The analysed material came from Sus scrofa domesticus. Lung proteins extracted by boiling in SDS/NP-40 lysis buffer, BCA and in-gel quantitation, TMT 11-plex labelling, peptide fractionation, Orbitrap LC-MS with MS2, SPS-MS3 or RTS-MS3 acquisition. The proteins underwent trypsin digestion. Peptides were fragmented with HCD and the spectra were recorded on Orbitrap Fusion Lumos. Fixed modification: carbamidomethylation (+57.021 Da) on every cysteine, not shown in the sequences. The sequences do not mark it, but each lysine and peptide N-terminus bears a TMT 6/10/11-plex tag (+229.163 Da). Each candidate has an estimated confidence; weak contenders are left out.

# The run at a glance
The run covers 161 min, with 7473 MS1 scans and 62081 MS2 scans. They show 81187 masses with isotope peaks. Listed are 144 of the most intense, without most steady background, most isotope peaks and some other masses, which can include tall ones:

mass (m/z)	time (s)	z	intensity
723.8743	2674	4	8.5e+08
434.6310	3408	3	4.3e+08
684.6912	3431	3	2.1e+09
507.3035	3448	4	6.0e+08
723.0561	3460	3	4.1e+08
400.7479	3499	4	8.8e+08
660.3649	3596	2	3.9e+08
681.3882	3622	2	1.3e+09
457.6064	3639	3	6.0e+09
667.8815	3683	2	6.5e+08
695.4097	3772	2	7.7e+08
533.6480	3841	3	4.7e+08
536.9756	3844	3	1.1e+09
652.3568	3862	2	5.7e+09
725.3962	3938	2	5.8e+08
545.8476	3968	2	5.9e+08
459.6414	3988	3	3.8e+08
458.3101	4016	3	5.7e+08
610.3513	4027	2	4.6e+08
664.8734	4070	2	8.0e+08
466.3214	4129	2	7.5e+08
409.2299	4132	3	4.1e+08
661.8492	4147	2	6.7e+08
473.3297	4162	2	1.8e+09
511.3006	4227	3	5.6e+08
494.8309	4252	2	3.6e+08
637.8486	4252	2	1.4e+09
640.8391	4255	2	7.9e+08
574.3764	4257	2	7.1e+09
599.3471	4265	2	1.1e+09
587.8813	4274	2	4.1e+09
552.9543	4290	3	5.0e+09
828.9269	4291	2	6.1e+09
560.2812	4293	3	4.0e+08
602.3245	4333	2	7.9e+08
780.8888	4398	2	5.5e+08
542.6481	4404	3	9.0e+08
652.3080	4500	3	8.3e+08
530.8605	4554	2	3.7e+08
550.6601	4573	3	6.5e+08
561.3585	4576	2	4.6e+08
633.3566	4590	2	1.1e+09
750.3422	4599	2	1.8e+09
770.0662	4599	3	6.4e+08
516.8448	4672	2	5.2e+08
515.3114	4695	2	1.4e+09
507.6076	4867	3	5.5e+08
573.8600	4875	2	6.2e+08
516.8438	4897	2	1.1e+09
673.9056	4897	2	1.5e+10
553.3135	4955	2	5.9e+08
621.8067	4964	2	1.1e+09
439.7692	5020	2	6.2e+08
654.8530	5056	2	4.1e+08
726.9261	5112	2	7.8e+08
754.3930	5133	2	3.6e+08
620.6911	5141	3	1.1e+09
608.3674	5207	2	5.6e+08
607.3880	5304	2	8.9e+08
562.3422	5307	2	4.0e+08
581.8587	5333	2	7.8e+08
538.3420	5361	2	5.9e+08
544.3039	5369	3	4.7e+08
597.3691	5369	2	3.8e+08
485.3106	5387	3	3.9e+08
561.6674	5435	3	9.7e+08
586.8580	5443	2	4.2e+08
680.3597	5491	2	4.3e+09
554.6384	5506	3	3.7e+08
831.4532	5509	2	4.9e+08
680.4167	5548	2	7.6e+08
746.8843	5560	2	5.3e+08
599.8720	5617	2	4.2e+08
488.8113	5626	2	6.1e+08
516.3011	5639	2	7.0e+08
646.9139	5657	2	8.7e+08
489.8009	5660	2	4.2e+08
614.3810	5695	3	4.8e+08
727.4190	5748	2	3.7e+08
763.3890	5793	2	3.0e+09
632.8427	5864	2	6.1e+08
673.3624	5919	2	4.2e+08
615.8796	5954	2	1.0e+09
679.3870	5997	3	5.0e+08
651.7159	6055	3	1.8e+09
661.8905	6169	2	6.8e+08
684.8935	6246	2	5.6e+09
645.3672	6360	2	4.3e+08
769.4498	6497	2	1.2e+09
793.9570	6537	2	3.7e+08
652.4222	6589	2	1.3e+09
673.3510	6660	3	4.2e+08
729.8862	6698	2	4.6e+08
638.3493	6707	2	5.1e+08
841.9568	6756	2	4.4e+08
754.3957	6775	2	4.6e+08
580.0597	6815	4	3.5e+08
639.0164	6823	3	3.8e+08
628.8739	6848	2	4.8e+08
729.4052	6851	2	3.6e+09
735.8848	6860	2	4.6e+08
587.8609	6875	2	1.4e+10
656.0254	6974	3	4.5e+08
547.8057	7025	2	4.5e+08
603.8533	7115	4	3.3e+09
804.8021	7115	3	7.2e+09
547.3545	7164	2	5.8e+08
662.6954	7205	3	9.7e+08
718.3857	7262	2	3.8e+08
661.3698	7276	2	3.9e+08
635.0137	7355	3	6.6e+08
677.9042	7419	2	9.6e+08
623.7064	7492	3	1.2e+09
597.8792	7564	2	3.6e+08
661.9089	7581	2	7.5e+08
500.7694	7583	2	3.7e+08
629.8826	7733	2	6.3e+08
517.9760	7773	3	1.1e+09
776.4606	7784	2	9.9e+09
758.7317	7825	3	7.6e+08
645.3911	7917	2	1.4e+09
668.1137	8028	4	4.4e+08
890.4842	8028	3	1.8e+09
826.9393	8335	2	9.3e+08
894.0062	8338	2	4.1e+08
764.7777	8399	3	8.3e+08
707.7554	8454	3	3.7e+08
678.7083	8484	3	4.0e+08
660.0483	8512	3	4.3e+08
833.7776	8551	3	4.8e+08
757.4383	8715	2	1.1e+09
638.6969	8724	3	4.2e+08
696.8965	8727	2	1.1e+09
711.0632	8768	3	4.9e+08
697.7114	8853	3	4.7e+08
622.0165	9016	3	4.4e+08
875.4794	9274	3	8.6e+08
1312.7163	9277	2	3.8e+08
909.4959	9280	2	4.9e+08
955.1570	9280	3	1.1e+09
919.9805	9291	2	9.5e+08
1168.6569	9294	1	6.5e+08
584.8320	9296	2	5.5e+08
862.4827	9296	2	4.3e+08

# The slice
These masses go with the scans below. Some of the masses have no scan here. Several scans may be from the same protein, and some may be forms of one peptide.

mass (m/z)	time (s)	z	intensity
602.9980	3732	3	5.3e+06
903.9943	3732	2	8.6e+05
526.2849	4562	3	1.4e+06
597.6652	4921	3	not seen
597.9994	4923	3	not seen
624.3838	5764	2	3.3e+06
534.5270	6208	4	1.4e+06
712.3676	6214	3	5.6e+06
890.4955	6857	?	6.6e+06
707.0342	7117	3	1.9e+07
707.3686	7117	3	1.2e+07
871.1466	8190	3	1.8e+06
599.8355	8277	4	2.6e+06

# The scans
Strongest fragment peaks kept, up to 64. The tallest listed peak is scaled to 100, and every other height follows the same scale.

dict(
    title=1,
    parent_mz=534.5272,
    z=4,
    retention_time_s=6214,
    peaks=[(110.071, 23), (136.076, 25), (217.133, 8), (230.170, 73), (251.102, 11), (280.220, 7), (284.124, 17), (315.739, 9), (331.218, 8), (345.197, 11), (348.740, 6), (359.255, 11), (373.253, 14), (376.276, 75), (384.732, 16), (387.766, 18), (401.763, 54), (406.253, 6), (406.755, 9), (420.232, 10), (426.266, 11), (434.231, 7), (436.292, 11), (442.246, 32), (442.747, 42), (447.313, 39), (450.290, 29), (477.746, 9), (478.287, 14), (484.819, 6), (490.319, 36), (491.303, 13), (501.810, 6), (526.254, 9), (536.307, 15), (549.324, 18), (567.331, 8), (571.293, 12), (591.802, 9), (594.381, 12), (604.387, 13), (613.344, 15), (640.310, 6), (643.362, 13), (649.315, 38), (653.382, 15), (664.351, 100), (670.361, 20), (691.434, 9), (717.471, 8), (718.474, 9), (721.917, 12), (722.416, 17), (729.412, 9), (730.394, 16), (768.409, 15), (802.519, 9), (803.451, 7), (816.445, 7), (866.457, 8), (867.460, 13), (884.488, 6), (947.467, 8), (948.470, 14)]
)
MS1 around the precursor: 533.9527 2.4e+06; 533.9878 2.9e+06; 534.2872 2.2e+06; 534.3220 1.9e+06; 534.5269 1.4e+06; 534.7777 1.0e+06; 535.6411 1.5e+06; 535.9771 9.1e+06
Likeliest peptide: DLGQSHSDLDM(+15.99)PFAK
ID confidence: firm
Could also be: none found
Source protein: PPFIA binding protein 1 (PPFIBP1, A0A8D0TJL7)
Assignments: [(110.071, "imm H"), (230.170, "whole tag"), (345.197, "b1"), (376.276, "y1"), (434.231, "b6 2+"), (447.313, "y2"), (477.746, "b7 2+"), (526.254, "b8-H2O 2+"), (591.802, "b9 2+"), (594.381, "y3"), (640.310, "b10-H2O 2+"), (643.362, "b4"), (649.315, "b10 2+"), (691.434, "y4"), (730.394, "b5"), (867.460, "b6")]

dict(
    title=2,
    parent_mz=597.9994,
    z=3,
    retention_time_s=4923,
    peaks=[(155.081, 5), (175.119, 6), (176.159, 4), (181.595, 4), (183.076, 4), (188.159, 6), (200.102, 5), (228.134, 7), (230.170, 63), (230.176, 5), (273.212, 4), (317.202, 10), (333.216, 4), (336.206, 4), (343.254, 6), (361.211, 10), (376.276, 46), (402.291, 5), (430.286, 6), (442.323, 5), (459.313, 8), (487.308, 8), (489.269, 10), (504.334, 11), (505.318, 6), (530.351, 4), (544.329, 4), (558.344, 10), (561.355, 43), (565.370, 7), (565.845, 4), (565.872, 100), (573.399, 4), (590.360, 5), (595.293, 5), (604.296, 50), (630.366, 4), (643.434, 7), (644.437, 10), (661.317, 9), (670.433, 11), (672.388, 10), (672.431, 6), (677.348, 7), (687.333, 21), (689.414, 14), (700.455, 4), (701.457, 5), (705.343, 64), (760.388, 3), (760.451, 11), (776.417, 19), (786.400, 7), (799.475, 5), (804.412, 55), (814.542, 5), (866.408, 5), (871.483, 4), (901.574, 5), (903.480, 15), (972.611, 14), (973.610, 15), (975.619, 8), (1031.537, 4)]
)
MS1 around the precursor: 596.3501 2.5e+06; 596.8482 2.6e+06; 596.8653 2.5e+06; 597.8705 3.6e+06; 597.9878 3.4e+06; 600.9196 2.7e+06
Likeliest peptide: MQDTVVQAQGQK picked at isotope +1
ID confidence: firm
Could also be: none found
Source protein: PPFIA binding protein 1 (PPFIBP1, A0A8D0TJL7)
Assignments: [(200.102, "int QA"), (228.134, "int VQ"), (230.170, "whole tag"), (333.216, "a1"), (361.211, "b1"), (376.276, "y1"), (487.308, "y2-NH3"), (489.269, "b2"), (504.334, "y2"), (544.329, "y3-NH3"), (561.355, "y3"), (604.296, "b3"), (672.388, "y4-NH3"), (677.348, "a4"), (687.333, "b4-H2O"), (689.414, "y4"), (705.343, "b4"), (760.451, "y5"), (776.417, "a5"), (786.400, "b5-H2O"), (804.412, "b5"), (871.483, "y6-NH3"), (903.480, "b6"), (1031.537, "b7")]

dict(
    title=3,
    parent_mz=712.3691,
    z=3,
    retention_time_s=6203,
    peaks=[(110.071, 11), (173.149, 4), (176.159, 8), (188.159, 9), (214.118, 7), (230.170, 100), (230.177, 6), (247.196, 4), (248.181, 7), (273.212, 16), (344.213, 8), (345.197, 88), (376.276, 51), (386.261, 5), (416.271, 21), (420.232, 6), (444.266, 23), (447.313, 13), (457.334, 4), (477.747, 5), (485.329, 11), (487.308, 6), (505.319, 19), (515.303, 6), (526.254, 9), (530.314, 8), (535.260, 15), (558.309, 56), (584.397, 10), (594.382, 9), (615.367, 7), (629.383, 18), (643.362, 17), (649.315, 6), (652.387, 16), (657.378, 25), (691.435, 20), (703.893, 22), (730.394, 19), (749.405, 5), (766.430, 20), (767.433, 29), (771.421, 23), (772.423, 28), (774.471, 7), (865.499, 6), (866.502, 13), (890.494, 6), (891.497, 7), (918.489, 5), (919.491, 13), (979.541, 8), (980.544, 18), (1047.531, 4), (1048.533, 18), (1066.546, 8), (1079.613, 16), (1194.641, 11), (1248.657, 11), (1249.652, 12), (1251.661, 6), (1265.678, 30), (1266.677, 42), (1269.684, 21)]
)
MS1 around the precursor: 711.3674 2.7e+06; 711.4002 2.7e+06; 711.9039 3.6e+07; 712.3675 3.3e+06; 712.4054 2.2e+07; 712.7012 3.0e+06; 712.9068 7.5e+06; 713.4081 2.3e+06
Same neutral mass as scan 1, in a different charge state and at about the same time. Recurring here: that scan's b4, b5, b7 2+, b10 2+, y1, y2, y3 and y4.
Likeliest peptide: DLGQSHSDLDM(+15.99)PFAK
ID confidence: firm
Could also be: none found
Source protein: PPFIA binding protein 1 (PPFIBP1, A0A8D0TJL7)
Assignments: [(110.071, "imm H"), (230.170, "whole tag"), (345.197, "b1"), (376.276, "y1"), (447.313, "y2"), (477.747, "b7 2+"), (487.308, "a3"), (515.303, "b3"), (526.254, "b8-H2O 2+"), (535.260, "b8 2+"), (594.382, "y3"), (615.367, "a4"), (643.362, "b4"), (649.315, "b10 2+"), (691.435, "y4"), (730.394, "b5"), (774.471, "y5-CH4SO")]

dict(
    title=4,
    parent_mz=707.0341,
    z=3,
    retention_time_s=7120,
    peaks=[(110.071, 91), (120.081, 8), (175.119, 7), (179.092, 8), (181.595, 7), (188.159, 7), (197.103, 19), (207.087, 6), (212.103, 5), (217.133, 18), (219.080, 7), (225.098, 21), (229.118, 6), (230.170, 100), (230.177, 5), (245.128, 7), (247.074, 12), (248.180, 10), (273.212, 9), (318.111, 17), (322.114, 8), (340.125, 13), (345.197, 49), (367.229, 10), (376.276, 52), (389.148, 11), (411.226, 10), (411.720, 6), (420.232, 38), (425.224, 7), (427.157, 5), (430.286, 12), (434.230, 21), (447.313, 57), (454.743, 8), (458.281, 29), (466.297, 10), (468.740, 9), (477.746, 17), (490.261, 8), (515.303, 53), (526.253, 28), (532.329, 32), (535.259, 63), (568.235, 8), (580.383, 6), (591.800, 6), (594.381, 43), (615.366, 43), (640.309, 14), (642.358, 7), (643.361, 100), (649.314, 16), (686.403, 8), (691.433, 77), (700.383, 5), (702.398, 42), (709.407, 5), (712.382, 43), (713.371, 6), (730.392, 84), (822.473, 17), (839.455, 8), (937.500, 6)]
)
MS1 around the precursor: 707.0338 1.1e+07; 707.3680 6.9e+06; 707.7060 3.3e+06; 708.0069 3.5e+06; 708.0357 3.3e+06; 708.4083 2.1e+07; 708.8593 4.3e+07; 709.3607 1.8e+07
Relative to scan 1, this peptide measures about 16.00 Da lighter. Shared peaks include scan 1's b6 2+, b7 2+, b9 2+, b10 2+, y1, y2, y3 and y4.
Likeliest peptide: DLGQSHSDLDMPFAK
ID confidence: firm
Could also be: none found
Source protein: PPFIA binding protein 1 (PPFIBP1, A0A8D0TJL7)
Assignments: [(110.071, "imm H"), (120.081, "imm F"), (197.103, "int SH-CO"), (207.087, "int SH-H2O"), (217.133, "int PF-CO"), (219.080, "int DM-CO"), (225.098, "int SH"), (229.118, "int DL"), (230.170, "whole tag"), (245.128, "int PF"), (247.074, "int DM"), (322.114, "int HSD-H2O"), (340.125, "int HSD"), (345.197, "b1"), (376.276, "y1"), (425.224, "b6-H2O 2+"), (427.157, "int SHSD"), (430.286, "a2"), (434.230, "b6 2+"), (447.313, "y2"), (458.281, "b2"), (468.740, "b7-H2O 2+"), (477.746, "b7 2+"), (515.303, "b3"), (526.253, "b8-H2O 2+"), (535.259, "b8 2+"), (591.800, "b9 2+"), (594.381, "y3"), (615.366, "a4"), (640.309, "b10-H2O 2+"), (643.361, "b4"), (649.314, "b10 2+"), (691.433, "y4"), (702.398, "a5"), (712.382, "b5-H2O"), (713.371, "b5-NH3"), (730.392, "b5"), (822.473, "y5"), (937.500, "y6")]

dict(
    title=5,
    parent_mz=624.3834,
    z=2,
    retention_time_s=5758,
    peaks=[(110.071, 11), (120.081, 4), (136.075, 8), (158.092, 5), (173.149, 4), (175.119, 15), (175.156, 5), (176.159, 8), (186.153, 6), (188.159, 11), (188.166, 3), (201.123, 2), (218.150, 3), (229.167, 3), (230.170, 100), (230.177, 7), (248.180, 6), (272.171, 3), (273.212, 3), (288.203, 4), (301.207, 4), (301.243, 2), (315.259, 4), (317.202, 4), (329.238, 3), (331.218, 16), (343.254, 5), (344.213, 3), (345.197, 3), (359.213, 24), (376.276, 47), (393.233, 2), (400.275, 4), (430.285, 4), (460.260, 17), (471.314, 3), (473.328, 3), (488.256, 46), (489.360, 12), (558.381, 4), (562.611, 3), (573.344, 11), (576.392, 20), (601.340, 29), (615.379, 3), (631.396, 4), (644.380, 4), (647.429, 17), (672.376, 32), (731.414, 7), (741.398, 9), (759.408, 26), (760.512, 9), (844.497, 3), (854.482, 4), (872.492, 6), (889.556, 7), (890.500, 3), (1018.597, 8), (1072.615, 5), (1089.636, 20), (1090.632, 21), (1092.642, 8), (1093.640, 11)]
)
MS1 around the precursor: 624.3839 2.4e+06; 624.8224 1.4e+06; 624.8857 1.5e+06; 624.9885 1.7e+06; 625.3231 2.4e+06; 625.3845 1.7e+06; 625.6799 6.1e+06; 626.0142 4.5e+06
Likeliest peptide: EELASLK
ID confidence: fair
Could also be: EEIASLK [speculative]; EELASIK [speculative]
Source protein: PPFIA binding protein 1 (PPFIBP1, A0A8D0TJL7)
Assignments, assuming the first: [(201.123, "int SL"), (230.170, "whole tag"), (331.218, "a1"), (359.213, "b1"), (376.276, "y1"), (460.260, "a2"), (488.256, "b2"), (489.360, "y2"), (558.381, "y3-H2O"), (573.344, "a3"), (576.392, "y3"), (601.340, "b3"), (615.379, "p-H2O 2+"), (644.380, "a4"), (647.429, "y4"), (672.376, "b4"), (731.414, "a5"), (741.398, "b5-H2O"), (759.408, "b5"), (760.512, "y5"), (844.497, "a6"), (854.482, "b6-H2O"), (872.492, "b6"), (889.556, "y6")]

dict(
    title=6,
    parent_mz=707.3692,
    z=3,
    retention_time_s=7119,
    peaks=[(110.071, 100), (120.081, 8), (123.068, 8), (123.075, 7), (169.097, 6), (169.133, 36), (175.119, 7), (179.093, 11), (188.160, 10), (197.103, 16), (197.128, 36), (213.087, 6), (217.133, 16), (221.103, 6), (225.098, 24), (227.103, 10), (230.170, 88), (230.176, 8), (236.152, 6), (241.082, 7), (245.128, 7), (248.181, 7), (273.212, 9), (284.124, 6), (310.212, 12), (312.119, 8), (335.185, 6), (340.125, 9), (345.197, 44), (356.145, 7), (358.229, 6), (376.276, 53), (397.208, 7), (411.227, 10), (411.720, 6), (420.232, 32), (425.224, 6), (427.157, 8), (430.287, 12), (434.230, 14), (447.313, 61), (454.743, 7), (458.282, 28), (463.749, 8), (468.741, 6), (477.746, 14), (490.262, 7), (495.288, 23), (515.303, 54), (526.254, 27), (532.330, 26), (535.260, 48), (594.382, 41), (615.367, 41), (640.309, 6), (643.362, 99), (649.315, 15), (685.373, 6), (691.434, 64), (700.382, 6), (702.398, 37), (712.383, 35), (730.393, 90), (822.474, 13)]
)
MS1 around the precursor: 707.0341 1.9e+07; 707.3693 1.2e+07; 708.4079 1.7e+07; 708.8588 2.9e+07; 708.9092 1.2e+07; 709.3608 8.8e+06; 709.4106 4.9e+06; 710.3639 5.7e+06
Likeliest peptide: DLGQSHSDLDMPFAK picked at isotope +1
ID confidence: firm
Could also be: none found
Source protein: PPFIA binding protein 1 (PPFIBP1, A0A8D0TJL7)
Assignments: [(110.071, "imm H"), (120.081, "imm F"), (197.103, "int SH-CO"), (217.133, "int PF-CO"), (225.098, "int SH"), (230.170, "whole tag"), (245.128, "int PF"), (340.125, "int HSD"), (345.197, "b1"), (376.276, "y1"), (425.224, "b6-H2O 2+"), (427.157, "int SHSD"), (430.287, "a2"), (434.230, "b6 2+"), (447.313, "y2"), (458.282, "b2"), (468.741, "b7-H2O 2+"), (477.746, "b7 2+"), (515.303, "b3"), (526.254, "b8-H2O 2+"), (535.260, "b8 2+"), (594.382, "y3"), (615.367, "a4"), (640.309, "b10-H2O 2+"), (643.362, "b4"), (649.315, "b10 2+"), (691.434, "y4"), (702.398, "a5"), (712.383, "b5-H2O"), (730.393, "b5"), (822.474, "y5")]

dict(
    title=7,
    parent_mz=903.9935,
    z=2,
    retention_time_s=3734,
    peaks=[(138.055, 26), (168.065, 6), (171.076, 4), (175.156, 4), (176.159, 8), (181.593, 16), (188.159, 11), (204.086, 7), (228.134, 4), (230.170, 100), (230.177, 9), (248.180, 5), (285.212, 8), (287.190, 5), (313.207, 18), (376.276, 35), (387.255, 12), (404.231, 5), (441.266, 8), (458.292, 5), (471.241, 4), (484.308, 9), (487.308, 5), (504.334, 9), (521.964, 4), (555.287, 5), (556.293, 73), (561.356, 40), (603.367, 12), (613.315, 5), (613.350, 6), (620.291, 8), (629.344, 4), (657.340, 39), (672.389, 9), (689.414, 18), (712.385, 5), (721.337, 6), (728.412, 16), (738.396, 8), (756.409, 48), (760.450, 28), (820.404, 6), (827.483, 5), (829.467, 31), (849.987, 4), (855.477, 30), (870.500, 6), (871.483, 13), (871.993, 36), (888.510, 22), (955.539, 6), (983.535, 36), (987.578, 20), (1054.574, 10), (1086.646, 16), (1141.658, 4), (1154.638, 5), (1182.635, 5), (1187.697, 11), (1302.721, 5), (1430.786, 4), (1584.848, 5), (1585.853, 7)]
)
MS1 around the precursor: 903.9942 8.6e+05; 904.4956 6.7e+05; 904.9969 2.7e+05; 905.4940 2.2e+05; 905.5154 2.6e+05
Likeliest peptide: M(+15.99)QDTVVQAQGQK
ID confidence: firm
Could also be: none found
Source protein: PPFIA binding protein 1 (PPFIBP1, A0A8D0TJL7)
Assignments: [(230.170, "whole tag"), (376.276, "y1"), (441.266, "b2-CH4SO"), (487.308, "y2-NH3"), (504.334, "y2"), (556.293, "b3-CH4SO"), (561.356, "y3"), (620.291, "b3"), (657.340, "b4-CH4SO"), (672.389, "y4-NH3"), (689.414, "y4"), (721.337, "b4"), (756.409, "b5-CH4SO"), (760.450, "y5"), (820.404, "b5"), (855.477, "b6-CH4SO"), (871.483, "y6-NH3"), (871.993, "p-CH4SO 2+"), (888.510, "y6"), (983.535, "b7-CH4SO"), (987.578, "y7"), (1054.574, "b8-CH4SO"), (1086.646, "y8"), (1182.635, "b9-CH4SO"), (1187.697, "y9"), (1302.721, "y10"), (1430.786, "y11")]

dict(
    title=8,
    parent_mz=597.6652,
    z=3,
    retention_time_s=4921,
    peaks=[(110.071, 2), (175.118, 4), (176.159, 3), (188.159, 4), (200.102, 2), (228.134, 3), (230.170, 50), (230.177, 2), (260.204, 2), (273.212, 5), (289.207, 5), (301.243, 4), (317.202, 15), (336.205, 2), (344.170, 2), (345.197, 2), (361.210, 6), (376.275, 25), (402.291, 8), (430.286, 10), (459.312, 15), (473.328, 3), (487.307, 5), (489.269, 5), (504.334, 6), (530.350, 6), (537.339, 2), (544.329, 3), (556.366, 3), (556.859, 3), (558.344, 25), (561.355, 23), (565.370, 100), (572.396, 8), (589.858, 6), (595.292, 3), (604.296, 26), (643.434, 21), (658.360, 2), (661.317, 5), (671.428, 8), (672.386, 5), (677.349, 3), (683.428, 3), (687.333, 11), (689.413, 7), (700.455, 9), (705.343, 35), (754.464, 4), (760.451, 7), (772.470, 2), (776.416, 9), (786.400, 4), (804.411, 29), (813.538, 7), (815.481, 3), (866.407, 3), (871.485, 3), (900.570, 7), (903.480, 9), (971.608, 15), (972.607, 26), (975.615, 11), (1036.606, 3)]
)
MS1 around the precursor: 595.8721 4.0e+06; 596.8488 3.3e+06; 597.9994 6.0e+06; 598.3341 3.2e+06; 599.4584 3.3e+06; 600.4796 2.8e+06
Compared with scan 7, the neutral mass is about 16.00 Da lighter. The peaks in common include scan 7's y1, y2, y3, y4 and y5. Shifted by that mass: that scan's b3 to 604.296, b4 to 705.343, b5 to 804.411.
Likeliest peptide: MQDTVVQAQGQK
ID confidence: firm
Could also be: none found
Source protein: PPFIA binding protein 1 (PPFIBP1, A0A8D0TJL7)
Assignments: [(230.170, "whole tag"), (361.210, "b1"), (376.275, "y1"), (487.307, "y2-NH3"), (489.269, "b2"), (504.334, "y2"), (544.329, "y3-NH3"), (561.355, "y3"), (604.296, "b3"), (672.386, "y4-NH3"), (677.349, "a4"), (687.333, "b4-H2O"), (689.413, "y4"), (705.343, "b4"), (760.451, "y5"), (776.416, "a5"), (786.400, "b5-H2O"), (804.411, "b5"), (871.485, "y6-NH3"), (903.480, "b6")]

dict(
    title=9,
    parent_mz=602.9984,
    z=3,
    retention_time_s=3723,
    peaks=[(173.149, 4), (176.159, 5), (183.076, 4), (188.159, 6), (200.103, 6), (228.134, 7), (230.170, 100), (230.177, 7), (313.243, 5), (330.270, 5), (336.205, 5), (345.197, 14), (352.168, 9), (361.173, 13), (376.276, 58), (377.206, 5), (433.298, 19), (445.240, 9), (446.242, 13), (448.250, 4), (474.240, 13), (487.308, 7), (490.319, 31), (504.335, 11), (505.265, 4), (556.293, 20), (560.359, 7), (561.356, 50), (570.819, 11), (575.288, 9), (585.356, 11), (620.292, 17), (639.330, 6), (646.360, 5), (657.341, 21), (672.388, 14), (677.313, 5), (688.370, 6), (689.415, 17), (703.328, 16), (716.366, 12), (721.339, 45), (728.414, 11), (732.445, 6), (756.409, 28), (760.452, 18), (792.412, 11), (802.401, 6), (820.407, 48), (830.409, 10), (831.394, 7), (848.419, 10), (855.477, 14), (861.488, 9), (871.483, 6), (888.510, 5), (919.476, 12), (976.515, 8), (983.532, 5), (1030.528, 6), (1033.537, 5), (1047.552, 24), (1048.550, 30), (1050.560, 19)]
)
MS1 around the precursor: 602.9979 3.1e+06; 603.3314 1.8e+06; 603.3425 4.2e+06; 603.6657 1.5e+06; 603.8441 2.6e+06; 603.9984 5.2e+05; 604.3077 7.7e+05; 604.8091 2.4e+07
Same neutral mass as scan 7, in a different charge state and at about the same time. Recurring here: that scan's b4, b5, y1, y2, y3, y4, y5 and y6.
Likeliest peptide: M(+15.99)QDTVVQAQGQK
ID confidence: firm
Could also be: none found
Source protein: PPFIA binding protein 1 (PPFIBP1, A0A8D0TJL7)
Assignments: [(200.103, "int QA"), (228.134, "int VQ"), (230.170, "whole tag"), (376.276, "y1"), (377.206, "b1"), (487.308, "y2-NH3"), (504.335, "y2"), (505.265, "b2"), (556.293, "b3-CH4SO"), (561.356, "y3"), (620.292, "b3"), (657.341, "b4-CH4SO"), (672.388, "y4-NH3"), (689.415, "y4"), (703.328, "b4-H2O"), (721.339, "b4"), (756.409, "b5-CH4SO"), (760.452, "y5"), (792.412, "a5"), (802.401, "b5-H2O"), (820.407, "b5"), (855.477, "b6-CH4SO"), (871.483, "y6-NH3"), (888.510, "y6"), (919.476, "b6"), (983.532, "b7-CH4SO")]

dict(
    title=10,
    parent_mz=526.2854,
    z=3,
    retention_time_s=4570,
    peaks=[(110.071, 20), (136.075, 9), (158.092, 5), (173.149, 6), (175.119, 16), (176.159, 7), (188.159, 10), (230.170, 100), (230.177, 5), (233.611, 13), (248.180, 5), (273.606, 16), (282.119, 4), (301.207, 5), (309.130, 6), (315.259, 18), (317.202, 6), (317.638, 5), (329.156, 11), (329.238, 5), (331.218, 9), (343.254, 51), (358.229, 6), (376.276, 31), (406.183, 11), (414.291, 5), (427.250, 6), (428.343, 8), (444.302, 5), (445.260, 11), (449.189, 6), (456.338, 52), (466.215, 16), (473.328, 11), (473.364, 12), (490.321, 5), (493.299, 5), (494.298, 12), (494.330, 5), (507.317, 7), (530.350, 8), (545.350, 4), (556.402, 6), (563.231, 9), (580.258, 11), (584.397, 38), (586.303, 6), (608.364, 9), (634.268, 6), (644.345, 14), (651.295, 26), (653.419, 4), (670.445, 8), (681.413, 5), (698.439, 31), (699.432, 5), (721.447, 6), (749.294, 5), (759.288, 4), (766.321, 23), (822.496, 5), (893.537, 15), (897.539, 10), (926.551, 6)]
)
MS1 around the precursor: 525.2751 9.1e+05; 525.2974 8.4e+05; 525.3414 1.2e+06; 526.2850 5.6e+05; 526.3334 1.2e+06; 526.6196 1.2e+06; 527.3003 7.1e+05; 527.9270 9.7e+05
Likeliest peptide: LIQNLDANHD(-18.01)GR
ID confidence: good
Could also be: none found
Source protein: Protein S100 (A0A4X1U5G1)
Assignments: [(110.071, "imm H"), (158.092, "y1-NH3"), (175.119, "y1"), (230.170, "whole tag"), (233.611, "y4 2+"), (282.119, "y5-NH3 2+"), (315.259, "a1"), (317.638, "y6-NH3 2+"), (329.156, "y3"), (343.254, "b1"), (428.343, "a2"), (449.189, "y4-NH3"), (456.338, "b2"), (466.215, "y4"), (556.402, "a3"), (563.231, "y5-NH3"), (580.258, "y5"), (584.397, "b3"), (634.268, "y6-NH3"), (651.295, "y6"), (670.445, "a4"), (681.413, "b4-NH3"), (698.439, "b4"), (749.294, "y7-NH3"), (766.321, "y7"), (926.551, "b6")]

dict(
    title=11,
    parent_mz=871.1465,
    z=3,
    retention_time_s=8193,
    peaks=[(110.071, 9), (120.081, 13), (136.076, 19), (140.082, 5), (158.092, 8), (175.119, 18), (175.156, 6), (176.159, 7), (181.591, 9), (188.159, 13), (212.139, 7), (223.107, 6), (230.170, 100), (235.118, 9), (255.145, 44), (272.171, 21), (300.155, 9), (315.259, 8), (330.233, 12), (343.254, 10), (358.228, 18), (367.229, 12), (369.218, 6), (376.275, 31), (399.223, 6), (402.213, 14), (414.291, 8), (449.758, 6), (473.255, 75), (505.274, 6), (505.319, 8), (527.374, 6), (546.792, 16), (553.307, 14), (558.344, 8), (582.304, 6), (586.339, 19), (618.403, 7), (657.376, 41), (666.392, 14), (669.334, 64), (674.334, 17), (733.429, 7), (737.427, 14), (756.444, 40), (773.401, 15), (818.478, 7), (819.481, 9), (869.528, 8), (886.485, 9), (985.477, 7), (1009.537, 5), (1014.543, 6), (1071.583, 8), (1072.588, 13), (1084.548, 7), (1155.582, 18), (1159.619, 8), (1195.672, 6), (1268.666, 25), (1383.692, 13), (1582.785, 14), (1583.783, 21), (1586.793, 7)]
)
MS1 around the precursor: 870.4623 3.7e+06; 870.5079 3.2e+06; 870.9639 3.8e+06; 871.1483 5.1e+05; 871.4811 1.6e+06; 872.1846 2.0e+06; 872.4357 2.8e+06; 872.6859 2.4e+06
Likeliest peptide: HWIASGQTLLQASQQDLEK
ID confidence: good
Could also be: none found
Source protein: PPFIA binding protein 1 (PPFIBP1, A0A8D0TJL7)
Assignments: [(110.071, "imm H"), (230.170, "whole tag"), (367.229, "b1"), (369.218, "b4 2+"), (376.275, "y1"), (505.274, "b7 2+"), (505.319, "y2"), (546.792, "b8-H2O 2+"), (553.307, "b2"), (618.403, "y3"), (666.392, "b3"), (733.429, "y4"), (737.427, "b4"), (1009.537, "b7")]
Likely co-fragmented peptide: QDIAVISDSYFPR (2+, m/z 870.46): y1 175.119, y2 272.171, b2 473.255, y4 582.304, b3 586.339, b4 657.376, y5 669.334, b5 756.444, b6 869.528, b8 1071.583

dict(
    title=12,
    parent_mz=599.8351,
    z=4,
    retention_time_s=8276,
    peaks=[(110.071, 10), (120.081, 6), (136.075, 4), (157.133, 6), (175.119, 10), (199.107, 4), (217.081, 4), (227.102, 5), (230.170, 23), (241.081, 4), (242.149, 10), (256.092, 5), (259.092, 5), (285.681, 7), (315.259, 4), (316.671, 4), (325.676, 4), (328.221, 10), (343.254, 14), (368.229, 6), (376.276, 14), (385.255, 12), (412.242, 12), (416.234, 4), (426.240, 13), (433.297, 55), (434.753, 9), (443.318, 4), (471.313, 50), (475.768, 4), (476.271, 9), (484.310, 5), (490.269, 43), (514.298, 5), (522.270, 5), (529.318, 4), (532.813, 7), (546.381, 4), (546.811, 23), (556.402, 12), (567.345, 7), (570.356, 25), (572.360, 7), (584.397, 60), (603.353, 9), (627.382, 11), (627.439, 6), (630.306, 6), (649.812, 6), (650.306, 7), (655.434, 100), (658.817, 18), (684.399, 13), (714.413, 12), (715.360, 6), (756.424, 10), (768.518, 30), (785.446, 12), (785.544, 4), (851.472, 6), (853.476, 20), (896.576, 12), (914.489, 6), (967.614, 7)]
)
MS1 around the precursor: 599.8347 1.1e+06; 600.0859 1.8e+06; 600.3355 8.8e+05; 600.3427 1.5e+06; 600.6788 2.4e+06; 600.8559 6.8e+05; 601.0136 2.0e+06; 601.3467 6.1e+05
Likeliest peptide: LQLALQALGSEEETNHGK
ID confidence: firm
Could also be: none found
Source protein: PPFIA binding protein 1 (PPFIBP1, A0A8D0TJL7)
Assignments: [(110.071, "imm H"), (217.081, "int SE"), (230.170, "whole tag"), (241.081, "int EE-H2O"), (242.149, "int QL"), (259.092, "int EE"), (285.681, "y3 2+"), (315.259, "a1"), (343.254, "b1"), (376.276, "y1"), (433.297, "y2"), (443.318, "a2"), (471.313, "b2"), (522.270, "y7 2+"), (556.402, "a3"), (570.356, "y3"), (584.397, "b3"), (627.439, "a4"), (630.306, "y9 2+"), (649.812, "y10-H2O 2+"), (650.306, "y10-NH3 2+"), (655.434, "b4"), (658.817, "y10 2+"), (684.399, "y4"), (715.360, "y11 2+"), (768.518, "b5"), (785.446, "y5"), (896.576, "b6"), (914.489, "y6"), (967.614, "b7")]

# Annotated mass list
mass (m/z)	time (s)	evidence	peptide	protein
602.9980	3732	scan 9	M(+15.99)QDTVVQAQGQK	PPFIBP1
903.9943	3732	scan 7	M(+15.99)QDTVVQAQGQK	PPFIBP1
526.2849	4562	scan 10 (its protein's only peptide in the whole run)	LIQNLDANHD(-18.01)GR	Protein S100 (A0A4X1U5G1) (rests on one peptide)
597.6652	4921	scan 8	MQDTVVQAQGQK	PPFIBP1
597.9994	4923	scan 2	MQDTVVQAQGQK picked at isotope +1	PPFIBP1
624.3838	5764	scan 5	EELASLK (I or L uncertain)	PPFIBP1
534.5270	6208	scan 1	DLGQSHSDLDM(+15.99)PFAK	PPFIBP1
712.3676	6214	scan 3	DLGQSHSDLDM(+15.99)PFAK	PPFIBP1
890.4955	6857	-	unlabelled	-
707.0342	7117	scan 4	DLGQSHSDLDMPFAK	PPFIBP1
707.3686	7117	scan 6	DLGQSHSDLDMPFAK picked at isotope +1	PPFIBP1
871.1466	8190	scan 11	HWIASGQTLLQASQQDLEK	PPFIBP1
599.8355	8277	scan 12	LQLALQALGSEEETNHGK	PPFIBP1

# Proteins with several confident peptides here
- Scans 1, 2, 3, 4, 5, 6, 7, 8, 9, 11 and 12: 5 peptides of PPFIA binding protein 1 (PPFIBP1, A0A8D0TJL7). These scans cover residues 302-308, 377-388, 673-687, 711-729 and 742-759 of its 1052 residues.